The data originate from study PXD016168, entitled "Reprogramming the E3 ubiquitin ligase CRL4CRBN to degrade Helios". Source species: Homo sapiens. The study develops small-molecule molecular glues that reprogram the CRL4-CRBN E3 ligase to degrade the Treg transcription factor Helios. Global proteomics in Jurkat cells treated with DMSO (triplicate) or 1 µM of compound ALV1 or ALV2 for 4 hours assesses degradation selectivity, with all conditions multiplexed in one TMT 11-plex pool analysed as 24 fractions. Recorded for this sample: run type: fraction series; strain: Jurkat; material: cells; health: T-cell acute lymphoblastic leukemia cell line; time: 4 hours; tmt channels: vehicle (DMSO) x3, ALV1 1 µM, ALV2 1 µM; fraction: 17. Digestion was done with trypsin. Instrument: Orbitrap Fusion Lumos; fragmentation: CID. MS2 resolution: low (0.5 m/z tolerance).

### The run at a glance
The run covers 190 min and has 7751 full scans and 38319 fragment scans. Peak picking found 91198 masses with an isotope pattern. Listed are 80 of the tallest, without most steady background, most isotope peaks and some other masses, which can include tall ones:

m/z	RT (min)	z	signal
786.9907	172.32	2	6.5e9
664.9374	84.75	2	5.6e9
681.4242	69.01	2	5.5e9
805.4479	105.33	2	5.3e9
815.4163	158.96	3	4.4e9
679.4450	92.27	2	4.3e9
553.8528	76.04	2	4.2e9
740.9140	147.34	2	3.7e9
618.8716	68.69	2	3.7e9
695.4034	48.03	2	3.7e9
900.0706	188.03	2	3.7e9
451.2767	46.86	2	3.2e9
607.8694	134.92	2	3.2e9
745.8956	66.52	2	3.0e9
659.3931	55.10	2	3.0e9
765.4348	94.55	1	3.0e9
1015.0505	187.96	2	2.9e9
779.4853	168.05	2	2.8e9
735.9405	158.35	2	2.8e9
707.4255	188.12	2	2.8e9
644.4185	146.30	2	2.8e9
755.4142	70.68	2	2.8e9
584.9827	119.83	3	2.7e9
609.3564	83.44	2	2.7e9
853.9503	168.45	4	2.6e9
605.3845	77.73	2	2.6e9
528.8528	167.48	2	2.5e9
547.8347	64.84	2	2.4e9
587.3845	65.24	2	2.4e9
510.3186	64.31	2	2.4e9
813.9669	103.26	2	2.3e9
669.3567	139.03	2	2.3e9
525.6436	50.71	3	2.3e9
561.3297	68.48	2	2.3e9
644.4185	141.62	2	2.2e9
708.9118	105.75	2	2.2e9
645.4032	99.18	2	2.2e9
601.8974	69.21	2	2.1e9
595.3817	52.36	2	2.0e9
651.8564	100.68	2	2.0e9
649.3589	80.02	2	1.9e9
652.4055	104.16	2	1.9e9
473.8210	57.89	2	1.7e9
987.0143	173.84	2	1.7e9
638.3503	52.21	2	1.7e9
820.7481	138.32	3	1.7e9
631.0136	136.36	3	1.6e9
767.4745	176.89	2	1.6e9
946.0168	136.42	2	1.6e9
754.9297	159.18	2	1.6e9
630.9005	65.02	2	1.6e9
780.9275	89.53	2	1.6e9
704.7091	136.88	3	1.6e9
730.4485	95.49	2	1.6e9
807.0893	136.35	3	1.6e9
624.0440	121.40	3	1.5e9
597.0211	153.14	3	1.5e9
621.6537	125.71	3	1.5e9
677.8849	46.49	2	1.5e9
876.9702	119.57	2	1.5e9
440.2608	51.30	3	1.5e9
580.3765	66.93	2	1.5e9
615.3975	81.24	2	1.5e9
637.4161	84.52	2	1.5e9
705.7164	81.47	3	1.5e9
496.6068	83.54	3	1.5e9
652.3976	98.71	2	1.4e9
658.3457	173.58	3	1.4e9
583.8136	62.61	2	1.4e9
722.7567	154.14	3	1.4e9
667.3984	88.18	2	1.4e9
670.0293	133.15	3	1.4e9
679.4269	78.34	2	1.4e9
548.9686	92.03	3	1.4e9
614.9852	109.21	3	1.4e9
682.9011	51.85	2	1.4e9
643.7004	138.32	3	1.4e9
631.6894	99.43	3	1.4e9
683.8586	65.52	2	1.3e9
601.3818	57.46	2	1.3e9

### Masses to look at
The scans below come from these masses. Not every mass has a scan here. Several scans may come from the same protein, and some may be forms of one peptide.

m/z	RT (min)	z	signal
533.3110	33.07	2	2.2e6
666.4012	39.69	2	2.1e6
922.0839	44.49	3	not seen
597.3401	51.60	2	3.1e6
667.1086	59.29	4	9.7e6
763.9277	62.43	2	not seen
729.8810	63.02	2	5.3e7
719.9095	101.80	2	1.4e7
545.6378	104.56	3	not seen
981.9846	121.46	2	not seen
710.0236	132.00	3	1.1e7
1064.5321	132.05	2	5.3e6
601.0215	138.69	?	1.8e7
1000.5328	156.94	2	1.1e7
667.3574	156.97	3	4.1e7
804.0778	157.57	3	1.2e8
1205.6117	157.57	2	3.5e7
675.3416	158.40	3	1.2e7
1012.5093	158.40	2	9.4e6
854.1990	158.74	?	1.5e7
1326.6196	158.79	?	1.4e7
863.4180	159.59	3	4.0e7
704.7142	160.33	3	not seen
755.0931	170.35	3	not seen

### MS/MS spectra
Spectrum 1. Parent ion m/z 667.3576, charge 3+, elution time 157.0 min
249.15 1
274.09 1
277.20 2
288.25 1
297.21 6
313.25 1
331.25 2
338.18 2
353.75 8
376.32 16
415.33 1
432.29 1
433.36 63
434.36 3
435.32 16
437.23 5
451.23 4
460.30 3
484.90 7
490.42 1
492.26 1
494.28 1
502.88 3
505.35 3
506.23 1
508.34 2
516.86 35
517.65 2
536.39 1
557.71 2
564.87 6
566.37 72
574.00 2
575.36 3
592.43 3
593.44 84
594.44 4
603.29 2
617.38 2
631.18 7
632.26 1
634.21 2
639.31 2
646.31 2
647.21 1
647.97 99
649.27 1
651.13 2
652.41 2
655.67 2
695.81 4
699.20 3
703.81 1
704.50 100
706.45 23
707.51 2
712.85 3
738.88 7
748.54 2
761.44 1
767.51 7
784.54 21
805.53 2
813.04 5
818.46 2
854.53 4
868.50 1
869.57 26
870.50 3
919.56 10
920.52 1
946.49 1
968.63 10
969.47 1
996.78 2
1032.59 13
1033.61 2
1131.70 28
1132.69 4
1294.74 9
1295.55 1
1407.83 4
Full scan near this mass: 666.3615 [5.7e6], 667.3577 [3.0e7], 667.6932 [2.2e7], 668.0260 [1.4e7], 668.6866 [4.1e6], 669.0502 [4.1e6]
Candidate: (tmt)-FDPDTNIVYLC(cam)GK(tmt) 99%
From: Coronin-1A (CORO1A, P31146)
Fragment annotation: 704.50 b10(2+) or b4; 647.97 b9(2+); 593.44 y3; 566.37 b8(2+); 433.36 y2; 516.86 b7(2+); 1131.70 b8; 869.57 y5; 706.45 y4; 784.54 b11(2+); 376.32 y1; 435.32 y5(2+); 1032.59 b7; 919.56 b6; 968.63 y6; 1294.74 b9; 353.75 y4(2+); 484.90 y6(2+); 297.21 y3(2+); 594.44 y3+i; 451.23 b6-18(2+); 1132.69 b8+i; 1407.83 b10; 460.30 b6(2+); 434.36 y2+i; 870.50 y5+i; 575.36 y3-18; 707.51 y4+i; 1033.61 b7+i; 1295.55 b9+i; 920.52 b6+i; 969.47 y6+i

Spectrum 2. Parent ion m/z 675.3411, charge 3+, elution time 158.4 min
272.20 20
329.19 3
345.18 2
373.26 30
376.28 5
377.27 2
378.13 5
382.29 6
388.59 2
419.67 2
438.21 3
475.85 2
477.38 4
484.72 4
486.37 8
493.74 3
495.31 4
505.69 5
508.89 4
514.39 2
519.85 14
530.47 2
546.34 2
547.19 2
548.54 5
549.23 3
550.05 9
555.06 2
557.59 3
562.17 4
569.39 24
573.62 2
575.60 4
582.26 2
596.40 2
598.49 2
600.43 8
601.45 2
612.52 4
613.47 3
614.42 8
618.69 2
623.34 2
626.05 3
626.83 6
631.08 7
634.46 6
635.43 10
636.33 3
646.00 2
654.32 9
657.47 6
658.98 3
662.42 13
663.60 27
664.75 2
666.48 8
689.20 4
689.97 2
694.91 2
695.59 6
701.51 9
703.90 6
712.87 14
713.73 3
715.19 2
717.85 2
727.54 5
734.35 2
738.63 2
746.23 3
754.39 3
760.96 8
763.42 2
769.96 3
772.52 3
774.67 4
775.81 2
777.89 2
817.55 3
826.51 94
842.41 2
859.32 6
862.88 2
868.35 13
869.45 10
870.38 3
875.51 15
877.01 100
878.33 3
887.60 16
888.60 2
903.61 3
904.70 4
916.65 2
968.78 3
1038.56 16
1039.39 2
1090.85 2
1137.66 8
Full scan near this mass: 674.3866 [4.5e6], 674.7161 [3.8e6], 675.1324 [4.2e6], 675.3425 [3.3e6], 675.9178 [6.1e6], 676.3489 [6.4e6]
Candidate: (tmt)-C(cam)LWGEYVDATNLTPR 99%
From: Beta-hexosaminidase subunit beta (HEXB, P07686)
Fragment annotation: 877.01 b13(2+); 826.51 b12(2+); 373.26 y3; 569.39 b7(2+); 272.20 y2; 887.60 y8; 1038.56 b6; 875.51 b5; 712.87 b10(2+); 519.85 b6(2+); 662.42 b9(2+); 701.51 y6; 600.43 y5; 486.37 y4; 1137.66 b7; 772.52 y7; 1039.39 b6+i; 601.45 y5+i; 888.60 y8+i

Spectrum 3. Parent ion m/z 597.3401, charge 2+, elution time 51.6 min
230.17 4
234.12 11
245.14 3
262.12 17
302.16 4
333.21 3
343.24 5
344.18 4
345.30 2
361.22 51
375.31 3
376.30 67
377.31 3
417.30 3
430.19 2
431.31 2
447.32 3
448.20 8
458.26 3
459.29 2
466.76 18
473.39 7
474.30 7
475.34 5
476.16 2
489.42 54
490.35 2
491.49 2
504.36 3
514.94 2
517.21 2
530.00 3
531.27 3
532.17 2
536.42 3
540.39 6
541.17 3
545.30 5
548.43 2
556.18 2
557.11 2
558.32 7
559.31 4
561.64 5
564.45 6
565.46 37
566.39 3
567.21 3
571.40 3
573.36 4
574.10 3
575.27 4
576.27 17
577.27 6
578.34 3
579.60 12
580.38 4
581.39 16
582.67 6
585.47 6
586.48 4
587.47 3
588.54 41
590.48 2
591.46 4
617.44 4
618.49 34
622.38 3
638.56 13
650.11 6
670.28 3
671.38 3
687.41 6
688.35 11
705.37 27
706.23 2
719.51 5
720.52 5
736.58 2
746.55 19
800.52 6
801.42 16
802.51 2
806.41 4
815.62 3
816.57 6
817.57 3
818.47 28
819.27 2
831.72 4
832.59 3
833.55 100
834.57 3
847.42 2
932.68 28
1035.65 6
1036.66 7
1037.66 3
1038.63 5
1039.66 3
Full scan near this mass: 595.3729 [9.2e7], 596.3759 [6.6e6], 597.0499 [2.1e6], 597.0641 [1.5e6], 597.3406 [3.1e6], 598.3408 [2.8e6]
Candidate: NFVSQELK(tmt) 99%
From: Vacuolar protein sorting-associated protein 33B (VPS33B, Q9H267)
Fragment annotation: 833.55 y5; 376.30 y1; 489.42 y2; 361.22 b3; 588.54 precursor-18(2+); 618.49 y3; 932.68 y6; 818.47 b7; 705.37 b6; 746.55 y4; 466.76 y6(2+); 262.12 b2; 576.27 b5; 801.42 b7-17; 234.12 a2; 688.35 b6-17; 448.20 b4; 558.32 b5-18; 800.52 b7-18; 577.27 b5+i; 687.41 b6-18; 343.24 b3-18; 834.57 y5+i; 377.31 y1+i; 333.21 a3; 245.14 b2-17; 431.31 b4-17; 819.27 b7+i; 802.51 b7-17+i; 706.23 b6+i; 490.35 y2+i

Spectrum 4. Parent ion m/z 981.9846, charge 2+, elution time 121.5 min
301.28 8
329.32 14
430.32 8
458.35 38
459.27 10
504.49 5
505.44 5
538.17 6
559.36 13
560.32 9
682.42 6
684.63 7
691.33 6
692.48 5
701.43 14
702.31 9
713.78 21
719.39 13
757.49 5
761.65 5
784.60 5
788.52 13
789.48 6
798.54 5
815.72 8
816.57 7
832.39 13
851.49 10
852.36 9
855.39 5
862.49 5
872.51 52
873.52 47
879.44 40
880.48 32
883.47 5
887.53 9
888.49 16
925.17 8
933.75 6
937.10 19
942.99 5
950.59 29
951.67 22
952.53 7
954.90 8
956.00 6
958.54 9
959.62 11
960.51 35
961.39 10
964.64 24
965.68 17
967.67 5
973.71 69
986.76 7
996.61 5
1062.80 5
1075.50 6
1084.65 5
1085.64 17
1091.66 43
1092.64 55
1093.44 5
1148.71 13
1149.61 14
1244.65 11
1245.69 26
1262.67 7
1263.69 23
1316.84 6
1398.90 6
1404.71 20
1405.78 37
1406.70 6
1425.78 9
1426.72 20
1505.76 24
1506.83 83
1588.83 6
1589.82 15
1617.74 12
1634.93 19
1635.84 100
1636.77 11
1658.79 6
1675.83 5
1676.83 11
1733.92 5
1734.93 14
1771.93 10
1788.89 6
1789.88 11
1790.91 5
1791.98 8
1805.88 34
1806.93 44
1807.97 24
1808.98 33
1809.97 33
Candidate: (tmt)-VETC(cam)C(cam)VIGNYYSLR 99%
From: Cell division cycle protein 23 homolog (CDC23, Q9UJX2)
Fragment annotation: 872.51 y7; 1091.66 b7; 879.44 b5; 458.35 b2; 960.51 b6-18; 950.59 a6; 1245.69 b9-17; 1505.76 y12; 1404.71 y11; 1634.93 y13; 329.32 b1; 701.43 y5 or b4-18; 1148.71 b8; 719.39 b4; 559.36 b3; 1617.74 y13-17; 1244.65 y10; 851.49 a5; 459.27 b2+i; 961.39 b6-18+i; 1771.93 b13-17; 1425.78 b10; 301.28 a1; 430.32 a2; 1262.67 b9; 1658.79 b12-17; 1588.83 b11; 691.33 a4; 1788.89 b13; 1084.65 y9; 967.67 y8-18; 855.39 y7-17; 798.54 y6-17; 1675.83 b12

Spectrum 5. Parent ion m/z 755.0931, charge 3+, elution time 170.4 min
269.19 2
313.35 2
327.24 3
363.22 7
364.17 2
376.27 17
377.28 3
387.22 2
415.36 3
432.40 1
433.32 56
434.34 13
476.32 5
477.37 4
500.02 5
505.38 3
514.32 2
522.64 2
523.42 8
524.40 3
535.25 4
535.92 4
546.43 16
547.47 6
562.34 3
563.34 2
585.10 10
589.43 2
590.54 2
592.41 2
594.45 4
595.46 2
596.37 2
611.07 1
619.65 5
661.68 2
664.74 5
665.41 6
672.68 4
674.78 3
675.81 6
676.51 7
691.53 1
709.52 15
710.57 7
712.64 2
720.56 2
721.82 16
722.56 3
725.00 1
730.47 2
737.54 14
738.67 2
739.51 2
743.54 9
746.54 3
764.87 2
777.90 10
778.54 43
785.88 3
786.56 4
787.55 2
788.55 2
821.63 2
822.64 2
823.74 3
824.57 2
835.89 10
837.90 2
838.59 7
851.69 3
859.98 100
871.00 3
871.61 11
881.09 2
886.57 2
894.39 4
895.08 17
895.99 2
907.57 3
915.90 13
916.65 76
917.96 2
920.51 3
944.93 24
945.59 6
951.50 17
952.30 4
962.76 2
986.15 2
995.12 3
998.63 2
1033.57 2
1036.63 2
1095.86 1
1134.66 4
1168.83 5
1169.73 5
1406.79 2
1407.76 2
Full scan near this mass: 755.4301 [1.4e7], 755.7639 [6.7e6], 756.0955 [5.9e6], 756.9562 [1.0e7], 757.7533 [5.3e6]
Candidate: (tmt)-NAVANNNAAVC(cam)LLYLGK(tmt) 99%
From: Trafficking protein particle complex subunit 12 (TRAPPC12, Q8WVT3)
Fragment annotation: 433.32 y2; 944.93 b16(2+); 376.27 y1; 721.82 b12(2+); 546.43 y3; 709.52 y4; 434.34 y2+i; 915.90 b15(2+); 777.90 b13(2+); 585.10 b10(2+); 710.57 y4+i; 547.47 y3+i; 377.28 y1+i; 998.63 b8

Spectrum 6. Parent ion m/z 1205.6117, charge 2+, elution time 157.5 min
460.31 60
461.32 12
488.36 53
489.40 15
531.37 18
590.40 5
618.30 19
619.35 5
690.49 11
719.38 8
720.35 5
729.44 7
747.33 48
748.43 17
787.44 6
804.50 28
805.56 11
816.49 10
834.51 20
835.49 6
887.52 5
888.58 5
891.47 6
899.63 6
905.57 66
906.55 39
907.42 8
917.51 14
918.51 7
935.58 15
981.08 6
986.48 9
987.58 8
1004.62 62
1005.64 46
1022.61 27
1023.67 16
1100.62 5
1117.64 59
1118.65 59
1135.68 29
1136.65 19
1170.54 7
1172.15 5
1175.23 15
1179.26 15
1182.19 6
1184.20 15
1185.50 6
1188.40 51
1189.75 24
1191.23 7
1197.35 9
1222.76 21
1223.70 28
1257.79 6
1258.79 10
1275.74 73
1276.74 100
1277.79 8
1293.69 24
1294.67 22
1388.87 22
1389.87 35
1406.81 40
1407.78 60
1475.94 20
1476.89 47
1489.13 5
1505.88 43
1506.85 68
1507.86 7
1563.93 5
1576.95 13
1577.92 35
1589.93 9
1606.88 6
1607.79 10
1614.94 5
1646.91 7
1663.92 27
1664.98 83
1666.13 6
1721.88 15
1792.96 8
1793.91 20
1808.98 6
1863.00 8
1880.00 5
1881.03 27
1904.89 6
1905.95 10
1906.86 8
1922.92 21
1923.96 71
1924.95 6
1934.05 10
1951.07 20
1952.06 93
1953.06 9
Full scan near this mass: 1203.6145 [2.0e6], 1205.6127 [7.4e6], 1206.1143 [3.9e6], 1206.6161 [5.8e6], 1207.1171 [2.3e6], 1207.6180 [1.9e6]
Candidate: (tmt)-DDASESTSLSALVTNSDLSLR 99%
From: FGFR1 oncogene partner 2 (FGFR1OP2, Q9NVK5)
Fragment annotation: 1275.74 y12; 905.57 y8; 1004.62 y9; 460.31 b2; 1117.64 y10; 488.36 y4; 747.33 b5; 1005.64 y9+i; 1505.88 b13; 1406.81 b12; 906.55 y8+i; 1135.68 b9; 804.50 y7; 1022.61 b8; 1663.92 y16; 1293.69 b11; 1388.87 y13; 1294.67 b11+i; 1222.76 b10; 1922.92 b17; 834.51 b6; 1475.94 y14; 1951.07 y19; 1136.65 b9+i; 618.30 b4; 531.37 b3; 748.43 b5+i; 1023.67 b8+i; 935.58 b7; 489.40 y4+i; 917.51 b7-18; 1576.95 y15; 461.32 b2+i; 805.56 y7+i; 690.49 y6; 1934.05 y19-17; 1905.95 b17-17; 816.49 b6-18; 1258.79 y12-17; 1792.96 y17; 1906.86 b17-17+i; 719.38 a5; 1863.00 y18-17; 729.44 b5-18; 1646.91 y16-17; 1257.79 y12-18; 1606.88 b14; 787.44 y7-17; 835.49 b6+i; 1904.89 b17-18; 1100.62 y10-17; 887.52 y8-18; 619.35 b4+i; 590.40 a4; 1880.00 y18

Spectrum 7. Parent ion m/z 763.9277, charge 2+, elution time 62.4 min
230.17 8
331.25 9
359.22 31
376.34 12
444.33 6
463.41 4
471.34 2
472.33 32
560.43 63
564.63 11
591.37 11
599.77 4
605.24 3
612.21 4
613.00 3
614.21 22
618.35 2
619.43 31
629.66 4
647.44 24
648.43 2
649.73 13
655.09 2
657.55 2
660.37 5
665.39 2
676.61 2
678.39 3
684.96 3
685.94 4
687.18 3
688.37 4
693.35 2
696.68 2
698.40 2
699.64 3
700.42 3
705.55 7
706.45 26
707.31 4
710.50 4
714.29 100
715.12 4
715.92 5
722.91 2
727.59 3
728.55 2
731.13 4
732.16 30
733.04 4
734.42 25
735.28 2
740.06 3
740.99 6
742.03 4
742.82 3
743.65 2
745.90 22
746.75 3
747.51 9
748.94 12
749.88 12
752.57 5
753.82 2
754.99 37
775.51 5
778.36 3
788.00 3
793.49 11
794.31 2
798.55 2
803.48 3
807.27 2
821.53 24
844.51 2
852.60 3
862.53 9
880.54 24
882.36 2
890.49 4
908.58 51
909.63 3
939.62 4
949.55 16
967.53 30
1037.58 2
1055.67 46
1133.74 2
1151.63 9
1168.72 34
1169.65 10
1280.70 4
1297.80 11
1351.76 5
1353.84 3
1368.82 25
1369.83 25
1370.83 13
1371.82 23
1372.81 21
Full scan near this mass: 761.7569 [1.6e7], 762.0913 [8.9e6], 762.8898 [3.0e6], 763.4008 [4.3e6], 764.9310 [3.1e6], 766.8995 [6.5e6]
Candidate: (tmt)-ELFSSSSPSK(tmt) 99%
From: Mitochondrial import inner membrane translocase subunit Tim21 (TIMM21, Q9BVV7)
Fragment annotation: 560.43 y3; 908.58 y7; 1055.67 y8; 754.99 precursor-18(2+); 1168.72 y9; 472.33 b2; 619.43 b3; 359.22 b1; 967.53 b7; 706.45 b4; 734.42 y5; 880.54 b6; 821.53 y6; 647.44 y4; 949.55 b7-18; 376.34 y1; 591.37 a3; 793.49 b5; 1169.65 y9+i; 1151.63 b9; 331.25 a1; 862.53 b6-18; 444.33 a2; 775.51 b5-18; 890.49 y7-18; 707.31 b4+i; 688.37 b4-18; 463.41 y2; 803.48 y6-18; 909.63 y7+i; 678.39 a4; 735.28 y5+i; 1037.58 y8-18; 794.31 b5+i; 648.43 y4+i

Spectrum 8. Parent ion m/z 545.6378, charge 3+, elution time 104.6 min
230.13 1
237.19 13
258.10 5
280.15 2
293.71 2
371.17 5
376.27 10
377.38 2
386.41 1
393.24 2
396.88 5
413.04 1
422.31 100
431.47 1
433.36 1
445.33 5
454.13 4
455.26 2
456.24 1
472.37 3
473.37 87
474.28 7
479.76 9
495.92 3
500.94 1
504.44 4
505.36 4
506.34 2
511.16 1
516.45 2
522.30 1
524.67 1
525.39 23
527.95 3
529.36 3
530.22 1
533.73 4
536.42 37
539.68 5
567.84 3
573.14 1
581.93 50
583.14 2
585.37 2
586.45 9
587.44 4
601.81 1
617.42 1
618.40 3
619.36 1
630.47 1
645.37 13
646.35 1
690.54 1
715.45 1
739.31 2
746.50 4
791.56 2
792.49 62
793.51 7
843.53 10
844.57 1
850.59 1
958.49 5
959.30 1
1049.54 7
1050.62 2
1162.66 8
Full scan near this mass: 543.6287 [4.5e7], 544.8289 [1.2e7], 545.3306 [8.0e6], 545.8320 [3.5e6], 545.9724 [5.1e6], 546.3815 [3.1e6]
Candidate: (tmt)-TANEFPC(cam)LPK(tmt) 99%
From: GON-4-like protein (GON4L, Q3T8J9) (or a close relative)
Fragment annotation: 422.31 y5(2+); 473.37 y2; 792.49 b5; 581.93 b8(2+); 525.39 b7(2+); 645.37 b4; 237.19 y2(2+); 843.53 y5; 376.27 y1; 586.45 y3; 1162.66 b8; 793.51 b5+i; 1049.54 b7; 474.28 y2+i; 445.33 b6(2+); 396.88 b5(2+); 539.68 precursor-18(3+); 587.44 y3+i; 746.50 y4; 495.92 y6(2+); 377.38 y1+i; 1050.62 b7+i; 646.35 b4+i; 844.57 y5+i

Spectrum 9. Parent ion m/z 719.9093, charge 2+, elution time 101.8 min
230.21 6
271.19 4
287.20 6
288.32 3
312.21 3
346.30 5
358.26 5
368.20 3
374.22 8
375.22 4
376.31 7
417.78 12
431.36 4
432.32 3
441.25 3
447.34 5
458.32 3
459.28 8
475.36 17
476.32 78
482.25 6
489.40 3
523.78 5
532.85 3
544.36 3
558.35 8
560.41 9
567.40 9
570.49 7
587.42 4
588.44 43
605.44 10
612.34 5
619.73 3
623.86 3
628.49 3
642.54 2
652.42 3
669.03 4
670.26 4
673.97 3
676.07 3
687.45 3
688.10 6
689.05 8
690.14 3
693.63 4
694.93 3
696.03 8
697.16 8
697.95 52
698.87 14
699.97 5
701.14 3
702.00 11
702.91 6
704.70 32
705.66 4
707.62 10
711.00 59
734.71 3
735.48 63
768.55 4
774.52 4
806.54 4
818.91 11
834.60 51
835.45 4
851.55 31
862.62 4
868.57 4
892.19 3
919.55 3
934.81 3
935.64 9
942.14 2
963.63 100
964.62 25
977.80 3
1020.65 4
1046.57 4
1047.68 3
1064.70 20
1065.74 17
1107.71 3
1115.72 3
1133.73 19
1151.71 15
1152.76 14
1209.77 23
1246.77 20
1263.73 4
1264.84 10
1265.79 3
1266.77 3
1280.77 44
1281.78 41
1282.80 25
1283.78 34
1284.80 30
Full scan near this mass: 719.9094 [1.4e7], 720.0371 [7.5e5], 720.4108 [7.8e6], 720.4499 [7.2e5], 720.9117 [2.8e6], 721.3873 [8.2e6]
Candidate: (tmt)-GSTLFVETSLR 99%
From: Lon protease homolog, mitochondrial (LONP1, P36776)
Fragment annotation: 963.63 b7; 476.32 y4; 735.48 b5; 711.00 precursor-18(2+); 834.60 b6; 588.44 b4; 704.70 y6; 851.55 y7; 964.62 y8; 1246.77 b10-18; 1064.70 b8; 1133.73 b9-18; 475.36 b3; 1151.71 b9; 1152.76 y10; 1264.84 b10; 605.44 y5; 560.41 a4; 935.64 a7; 374.22 b2; 570.49 b4-18; 287.20 b1; 346.30 a2; 358.26 y3-17; 447.34 a3; 835.45 b6+i; 705.66 y6+i; 806.54 a6; 587.42 y5-18; 1046.57 b8-18; 288.32 y2; 687.45 y6-17; 1265.79 b10+i

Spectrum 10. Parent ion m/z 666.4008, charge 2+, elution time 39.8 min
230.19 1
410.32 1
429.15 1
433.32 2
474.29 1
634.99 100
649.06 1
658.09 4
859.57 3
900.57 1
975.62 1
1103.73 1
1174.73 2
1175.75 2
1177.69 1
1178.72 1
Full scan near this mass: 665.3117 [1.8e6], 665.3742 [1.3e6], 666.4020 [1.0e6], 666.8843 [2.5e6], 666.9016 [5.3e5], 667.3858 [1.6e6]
Candidate: (tmt)-QLQEVEK(tmt) 60%; else something else 40%
From: GON-4-like protein (GON4L, Q3T8J9), if the peptide is right
Fragment annotation: nothing assigned

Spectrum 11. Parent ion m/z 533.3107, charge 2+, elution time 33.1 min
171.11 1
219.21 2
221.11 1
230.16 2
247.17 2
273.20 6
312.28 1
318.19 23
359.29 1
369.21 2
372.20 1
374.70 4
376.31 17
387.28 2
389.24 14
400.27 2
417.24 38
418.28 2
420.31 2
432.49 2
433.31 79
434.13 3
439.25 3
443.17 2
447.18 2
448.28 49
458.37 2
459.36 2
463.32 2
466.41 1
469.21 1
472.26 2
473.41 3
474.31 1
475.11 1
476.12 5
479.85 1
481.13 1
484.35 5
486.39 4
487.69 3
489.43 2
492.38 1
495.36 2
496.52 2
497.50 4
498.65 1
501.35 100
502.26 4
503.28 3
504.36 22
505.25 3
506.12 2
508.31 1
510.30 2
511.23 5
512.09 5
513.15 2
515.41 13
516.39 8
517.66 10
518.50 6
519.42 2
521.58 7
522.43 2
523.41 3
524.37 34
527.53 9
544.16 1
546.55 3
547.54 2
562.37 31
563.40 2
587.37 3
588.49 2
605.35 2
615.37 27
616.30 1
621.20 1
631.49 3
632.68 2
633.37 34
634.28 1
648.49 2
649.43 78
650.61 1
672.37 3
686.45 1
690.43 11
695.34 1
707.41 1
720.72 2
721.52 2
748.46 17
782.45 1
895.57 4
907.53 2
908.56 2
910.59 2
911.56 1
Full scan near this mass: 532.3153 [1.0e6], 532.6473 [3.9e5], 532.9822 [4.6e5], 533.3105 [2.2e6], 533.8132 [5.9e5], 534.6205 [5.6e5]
Candidate: AVFVSEGK(tmt) 99%
From: Coronin-1A (CORO1A, P31146)
Fragment annotation: 433.31 y2; 649.43 y4; 448.28 y6(2+); 417.24 b4; 633.37 b6; 524.37 precursor-18(2+); 562.37 y3; 615.37 b6-18; 318.19 b3; 504.36 b5; 748.46 y5; 376.31 y1; 389.24 a4; 690.43 b7; 486.39 b5-18; 895.57 y6; 631.49 y4-18; 505.25 b5+i; 672.37 b7-18; 434.13 y2+i; 418.28 b4+i; 605.35 a6; 563.40 y3+i; 632.68 y4-18+i; 650.61 y4+i; 616.30 b6-18+i; 634.28 b6+i

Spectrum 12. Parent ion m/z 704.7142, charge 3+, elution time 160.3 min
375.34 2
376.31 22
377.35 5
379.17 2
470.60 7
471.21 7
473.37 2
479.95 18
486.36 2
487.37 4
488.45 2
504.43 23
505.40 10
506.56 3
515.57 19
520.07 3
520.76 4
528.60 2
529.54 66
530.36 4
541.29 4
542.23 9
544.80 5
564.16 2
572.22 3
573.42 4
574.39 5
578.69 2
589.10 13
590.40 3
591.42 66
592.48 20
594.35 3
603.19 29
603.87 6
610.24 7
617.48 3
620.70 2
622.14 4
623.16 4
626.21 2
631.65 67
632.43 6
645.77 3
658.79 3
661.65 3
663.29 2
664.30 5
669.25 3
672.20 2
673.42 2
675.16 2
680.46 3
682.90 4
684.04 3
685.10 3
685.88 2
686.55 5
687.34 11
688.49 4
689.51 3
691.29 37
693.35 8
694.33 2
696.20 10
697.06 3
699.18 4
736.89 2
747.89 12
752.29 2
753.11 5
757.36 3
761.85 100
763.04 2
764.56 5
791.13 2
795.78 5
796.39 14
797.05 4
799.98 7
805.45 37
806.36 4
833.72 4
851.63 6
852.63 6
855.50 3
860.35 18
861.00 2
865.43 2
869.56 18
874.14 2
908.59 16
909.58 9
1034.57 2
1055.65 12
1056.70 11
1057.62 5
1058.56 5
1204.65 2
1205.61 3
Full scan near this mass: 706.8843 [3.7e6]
Candidate: (tmt)-NEHFSNVFGFLSQK(tmt) 99%
From: Vacuolar protein sorting-associated protein 33B (VPS33B, Q9H267)
Fragment annotation: 761.85 b11(2+); 631.65 b9(2+); 591.42 y3; 529.54 b7(2+); 603.19 b8(2+); 504.43 y2; 376.31 y1; 592.48 y3+i; 479.95 b6(2+); 908.59 y6; 796.39 b12-17(2+) or b12-18(2+); 1055.65 y7; 505.40 y2+i; 909.58 y6+i; 851.63 y5; 377.35 y1+i; 573.42 y3-18; 757.36 b4; 473.37 b2; 1204.65 b8; 486.36 y2-18

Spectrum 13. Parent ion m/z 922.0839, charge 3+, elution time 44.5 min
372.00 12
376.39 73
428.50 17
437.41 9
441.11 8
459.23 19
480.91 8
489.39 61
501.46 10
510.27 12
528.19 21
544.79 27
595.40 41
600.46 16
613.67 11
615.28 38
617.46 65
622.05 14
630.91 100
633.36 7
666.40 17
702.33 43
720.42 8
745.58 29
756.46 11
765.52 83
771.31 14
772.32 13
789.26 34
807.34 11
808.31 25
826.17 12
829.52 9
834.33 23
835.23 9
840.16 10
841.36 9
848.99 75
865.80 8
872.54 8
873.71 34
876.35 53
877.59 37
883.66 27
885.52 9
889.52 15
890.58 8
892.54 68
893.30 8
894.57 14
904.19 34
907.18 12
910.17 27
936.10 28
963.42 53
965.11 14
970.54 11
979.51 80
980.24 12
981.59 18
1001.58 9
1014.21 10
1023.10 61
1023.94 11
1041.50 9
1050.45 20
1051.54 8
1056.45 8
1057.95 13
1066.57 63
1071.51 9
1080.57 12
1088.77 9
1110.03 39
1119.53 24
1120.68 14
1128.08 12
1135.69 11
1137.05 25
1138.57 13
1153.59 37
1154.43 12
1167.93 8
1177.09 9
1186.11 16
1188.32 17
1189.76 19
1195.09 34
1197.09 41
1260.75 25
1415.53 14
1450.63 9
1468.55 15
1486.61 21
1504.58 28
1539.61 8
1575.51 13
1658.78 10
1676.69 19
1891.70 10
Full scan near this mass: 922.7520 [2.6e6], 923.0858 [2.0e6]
Candidate: unassigned

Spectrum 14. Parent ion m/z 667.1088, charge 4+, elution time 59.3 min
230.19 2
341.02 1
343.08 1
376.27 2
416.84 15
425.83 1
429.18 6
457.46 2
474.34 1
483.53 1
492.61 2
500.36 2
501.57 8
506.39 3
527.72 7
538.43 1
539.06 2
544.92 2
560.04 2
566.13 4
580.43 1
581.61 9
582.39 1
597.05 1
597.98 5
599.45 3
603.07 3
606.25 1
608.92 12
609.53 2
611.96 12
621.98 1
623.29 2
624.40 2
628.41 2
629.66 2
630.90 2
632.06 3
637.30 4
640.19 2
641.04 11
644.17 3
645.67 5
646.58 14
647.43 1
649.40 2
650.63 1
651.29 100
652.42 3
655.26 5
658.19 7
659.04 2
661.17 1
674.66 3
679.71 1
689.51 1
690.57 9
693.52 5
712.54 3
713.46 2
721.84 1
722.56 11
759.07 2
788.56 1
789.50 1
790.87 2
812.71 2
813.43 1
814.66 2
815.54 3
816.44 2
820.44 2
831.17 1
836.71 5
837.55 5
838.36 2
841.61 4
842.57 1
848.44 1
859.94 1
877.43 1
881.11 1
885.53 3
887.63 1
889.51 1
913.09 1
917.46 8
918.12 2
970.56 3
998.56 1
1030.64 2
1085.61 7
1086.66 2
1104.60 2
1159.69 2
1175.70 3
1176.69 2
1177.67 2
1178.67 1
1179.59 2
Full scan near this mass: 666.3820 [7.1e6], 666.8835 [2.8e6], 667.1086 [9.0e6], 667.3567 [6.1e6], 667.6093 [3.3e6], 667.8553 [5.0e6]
Candidate: (tmt)-AQAVLEEDHYGM(ox)EDVK(tmt)K(tmt) 99%
From: Lon protease homolog, mitochondrial (LONP1, P36776)
Fragment annotation: 416.84 y3(2+); 611.96 b9(2+); 608.92 y11(3+); 641.04 y7(2+); 722.56 y8(2+); 917.46 b14(2+); 1085.61 b8; 429.18 b2; 693.52 b10(2+); 841.61 b6; 599.45 b4; 712.54 b5; 970.56 b7; 1086.66 b8+i; 713.46 b5+i; 842.57 b6+i

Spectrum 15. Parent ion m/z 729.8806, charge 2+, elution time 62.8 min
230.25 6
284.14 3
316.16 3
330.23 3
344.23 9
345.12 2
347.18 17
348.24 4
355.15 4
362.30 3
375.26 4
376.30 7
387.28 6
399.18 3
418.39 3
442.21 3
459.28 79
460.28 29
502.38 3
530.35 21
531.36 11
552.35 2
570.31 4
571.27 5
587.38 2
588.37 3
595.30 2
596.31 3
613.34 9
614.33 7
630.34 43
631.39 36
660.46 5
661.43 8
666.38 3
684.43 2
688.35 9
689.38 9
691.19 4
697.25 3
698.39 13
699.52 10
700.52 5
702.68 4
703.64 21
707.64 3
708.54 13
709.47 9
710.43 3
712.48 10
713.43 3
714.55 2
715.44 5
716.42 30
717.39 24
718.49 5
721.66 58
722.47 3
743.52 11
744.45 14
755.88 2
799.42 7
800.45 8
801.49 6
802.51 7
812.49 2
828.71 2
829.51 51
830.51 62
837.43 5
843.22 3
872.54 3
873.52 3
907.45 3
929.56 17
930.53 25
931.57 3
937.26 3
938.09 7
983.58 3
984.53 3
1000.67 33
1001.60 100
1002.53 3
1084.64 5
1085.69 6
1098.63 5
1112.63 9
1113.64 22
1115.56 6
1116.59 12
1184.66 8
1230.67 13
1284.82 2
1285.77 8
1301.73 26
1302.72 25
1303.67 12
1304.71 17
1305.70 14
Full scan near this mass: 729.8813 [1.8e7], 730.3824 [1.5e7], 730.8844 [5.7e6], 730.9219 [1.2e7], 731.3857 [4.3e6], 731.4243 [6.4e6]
Candidate: (tmt)-NDAWLPGEATR 99%
From: Trafficking protein particle complex subunit 12 (TRAPPC12, Q8WVT3)
Fragment annotation: 459.28 b2; 829.51 b5; 630.34 y6; 1000.67 y9; 716.42 b4; 460.28 b2+i; 530.35 b3; 347.18 y3; 929.56 y8; 698.39 b4-18; 743.52 y7; 613.34 y6-17; 344.23 b1; 1112.63 b8; 688.35 a4; 1115.56 y10; 1098.63 y10-17; 1084.64 a8; 502.38 a3; 330.23 y3-17; 442.21 b2-17; 1284.82 b10; 812.49 b5-17

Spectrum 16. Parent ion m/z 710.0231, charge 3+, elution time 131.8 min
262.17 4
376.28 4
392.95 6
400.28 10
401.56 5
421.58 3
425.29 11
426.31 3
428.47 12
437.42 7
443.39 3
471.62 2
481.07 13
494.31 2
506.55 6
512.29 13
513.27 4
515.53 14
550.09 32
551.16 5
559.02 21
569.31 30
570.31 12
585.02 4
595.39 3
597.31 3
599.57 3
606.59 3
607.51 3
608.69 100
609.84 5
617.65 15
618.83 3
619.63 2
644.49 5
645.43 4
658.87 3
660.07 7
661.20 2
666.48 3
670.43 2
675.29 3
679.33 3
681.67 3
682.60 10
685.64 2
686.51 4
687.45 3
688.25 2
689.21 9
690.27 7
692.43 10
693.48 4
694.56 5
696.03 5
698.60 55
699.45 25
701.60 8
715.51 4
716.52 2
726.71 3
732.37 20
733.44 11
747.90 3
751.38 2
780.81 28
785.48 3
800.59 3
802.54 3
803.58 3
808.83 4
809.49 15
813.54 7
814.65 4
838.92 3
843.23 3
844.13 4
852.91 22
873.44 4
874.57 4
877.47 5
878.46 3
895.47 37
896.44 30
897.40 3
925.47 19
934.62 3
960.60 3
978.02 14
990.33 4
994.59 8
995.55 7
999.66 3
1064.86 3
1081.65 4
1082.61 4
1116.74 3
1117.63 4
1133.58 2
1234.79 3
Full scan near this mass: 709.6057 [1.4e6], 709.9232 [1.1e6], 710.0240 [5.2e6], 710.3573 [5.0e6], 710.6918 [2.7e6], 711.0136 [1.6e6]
Candidate: (tmt)-GIPFASASSSVYYGSYSR 99%
From: NF-kappa-B-activating protein (NKAP, Q8N5F7)
Fragment annotation: 608.69 b11-18(2+); 698.60 y13-18(2+) or b12(2+); 895.47 y7; 569.31 y5; 780.81 b13(2+); 852.91 b15(2+); 559.02 b10-18(2+); 732.37 y6; 617.65 b11(2+); 515.53 b9-18(2+); 512.29 y4; 570.31 y5+i; 425.29 y3; 733.44 y6+i; 400.28 b2; 994.59 y8; 877.47 y7-18; 644.49 b4; 513.27 y4+i; 715.51 b5; 262.17 y2; 426.31 y3+i; 960.60 b8; 802.54 b6; 716.52 b5+i; 494.31 y4-18

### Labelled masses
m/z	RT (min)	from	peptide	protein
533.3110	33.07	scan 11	AVFVSEGK(tmt)	CORO1A
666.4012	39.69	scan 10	(tmt)-QLQEVEK(tmt) (uncertain)	GON4L, if the peptide is right
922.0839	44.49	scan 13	not assigned	-
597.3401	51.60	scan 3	NFVSQELK(tmt)	VPS33B
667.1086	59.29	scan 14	(tmt)-AQAVLEEDHYGM(ox)EDVK(tmt)K(tmt)	LONP1
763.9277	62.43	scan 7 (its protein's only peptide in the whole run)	(tmt)-ELFSSSSPSK(tmt)	TIMM21 (rests on one peptide)
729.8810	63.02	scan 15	(tmt)-NDAWLPGEATR	TRAPPC12
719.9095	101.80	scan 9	(tmt)-GSTLFVETSLR	LONP1
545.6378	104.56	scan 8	(tmt)-TANEFPC(cam)LPK(tmt)	GON4L (or a close relative)
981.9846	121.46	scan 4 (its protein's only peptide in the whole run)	(tmt)-VETC(cam)C(cam)VIGNYYSLR	CDC23 (rests on one peptide)
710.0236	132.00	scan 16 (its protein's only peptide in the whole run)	(tmt)-GIPFASASSSVYYGSYSR	NKAP (rests on one peptide)
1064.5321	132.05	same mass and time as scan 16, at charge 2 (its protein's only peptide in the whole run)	(tmt)-GIPFASASSSVYYGSYSR	NKAP (rests on one peptide)
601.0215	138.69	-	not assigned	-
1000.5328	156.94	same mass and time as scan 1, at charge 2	(tmt)-FDPDTNIVYLC(cam)GK(tmt)	CORO1A
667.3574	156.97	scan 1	(tmt)-FDPDTNIVYLC(cam)GK(tmt)	CORO1A
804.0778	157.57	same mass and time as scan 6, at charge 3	(tmt)-DDASESTSLSALVTNSDLSLR	FGFR1OP2
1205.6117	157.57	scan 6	(tmt)-DDASESTSLSALVTNSDLSLR	FGFR1OP2
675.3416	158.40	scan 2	(tmt)-C(cam)LWGEYVDATNLTPR	HEXB
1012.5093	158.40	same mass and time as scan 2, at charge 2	(tmt)-C(cam)LWGEYVDATNLTPR	HEXB
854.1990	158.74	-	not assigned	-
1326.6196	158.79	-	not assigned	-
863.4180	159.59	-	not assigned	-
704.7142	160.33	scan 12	(tmt)-NEHFSNVFGFLSQK(tmt)	VPS33B
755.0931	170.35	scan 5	(tmt)-NAVANNNAAVC(cam)LLYLGK(tmt)	TRAPPC12

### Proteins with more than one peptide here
- Scans 1 and 11: 2 peptides of Coronin-1A (CORO1A, P31146). These scans cover residues 226-233 and 275-287 of its 461 residues.
- Scans 3 and 12: 2 peptides of Vacuolar protein sorting-associated protein 33B (VPS33B, Q9H267). These scans cover residues 291-304 and 325-332 of its 617 residues.
- Scans 5 and 15: 2 peptides of Trafficking protein particle complex subunit 12 (TRAPPC12, Q8WVT3). These scans cover residues 307-317 and 653-669 of its 735 residues.
- Scans 9 and 14: 2 peptides of Lon protease homolog, mitochondrial (LONP1, P36776). These scans cover residues 483-499 and 775-785 of its 959 residues.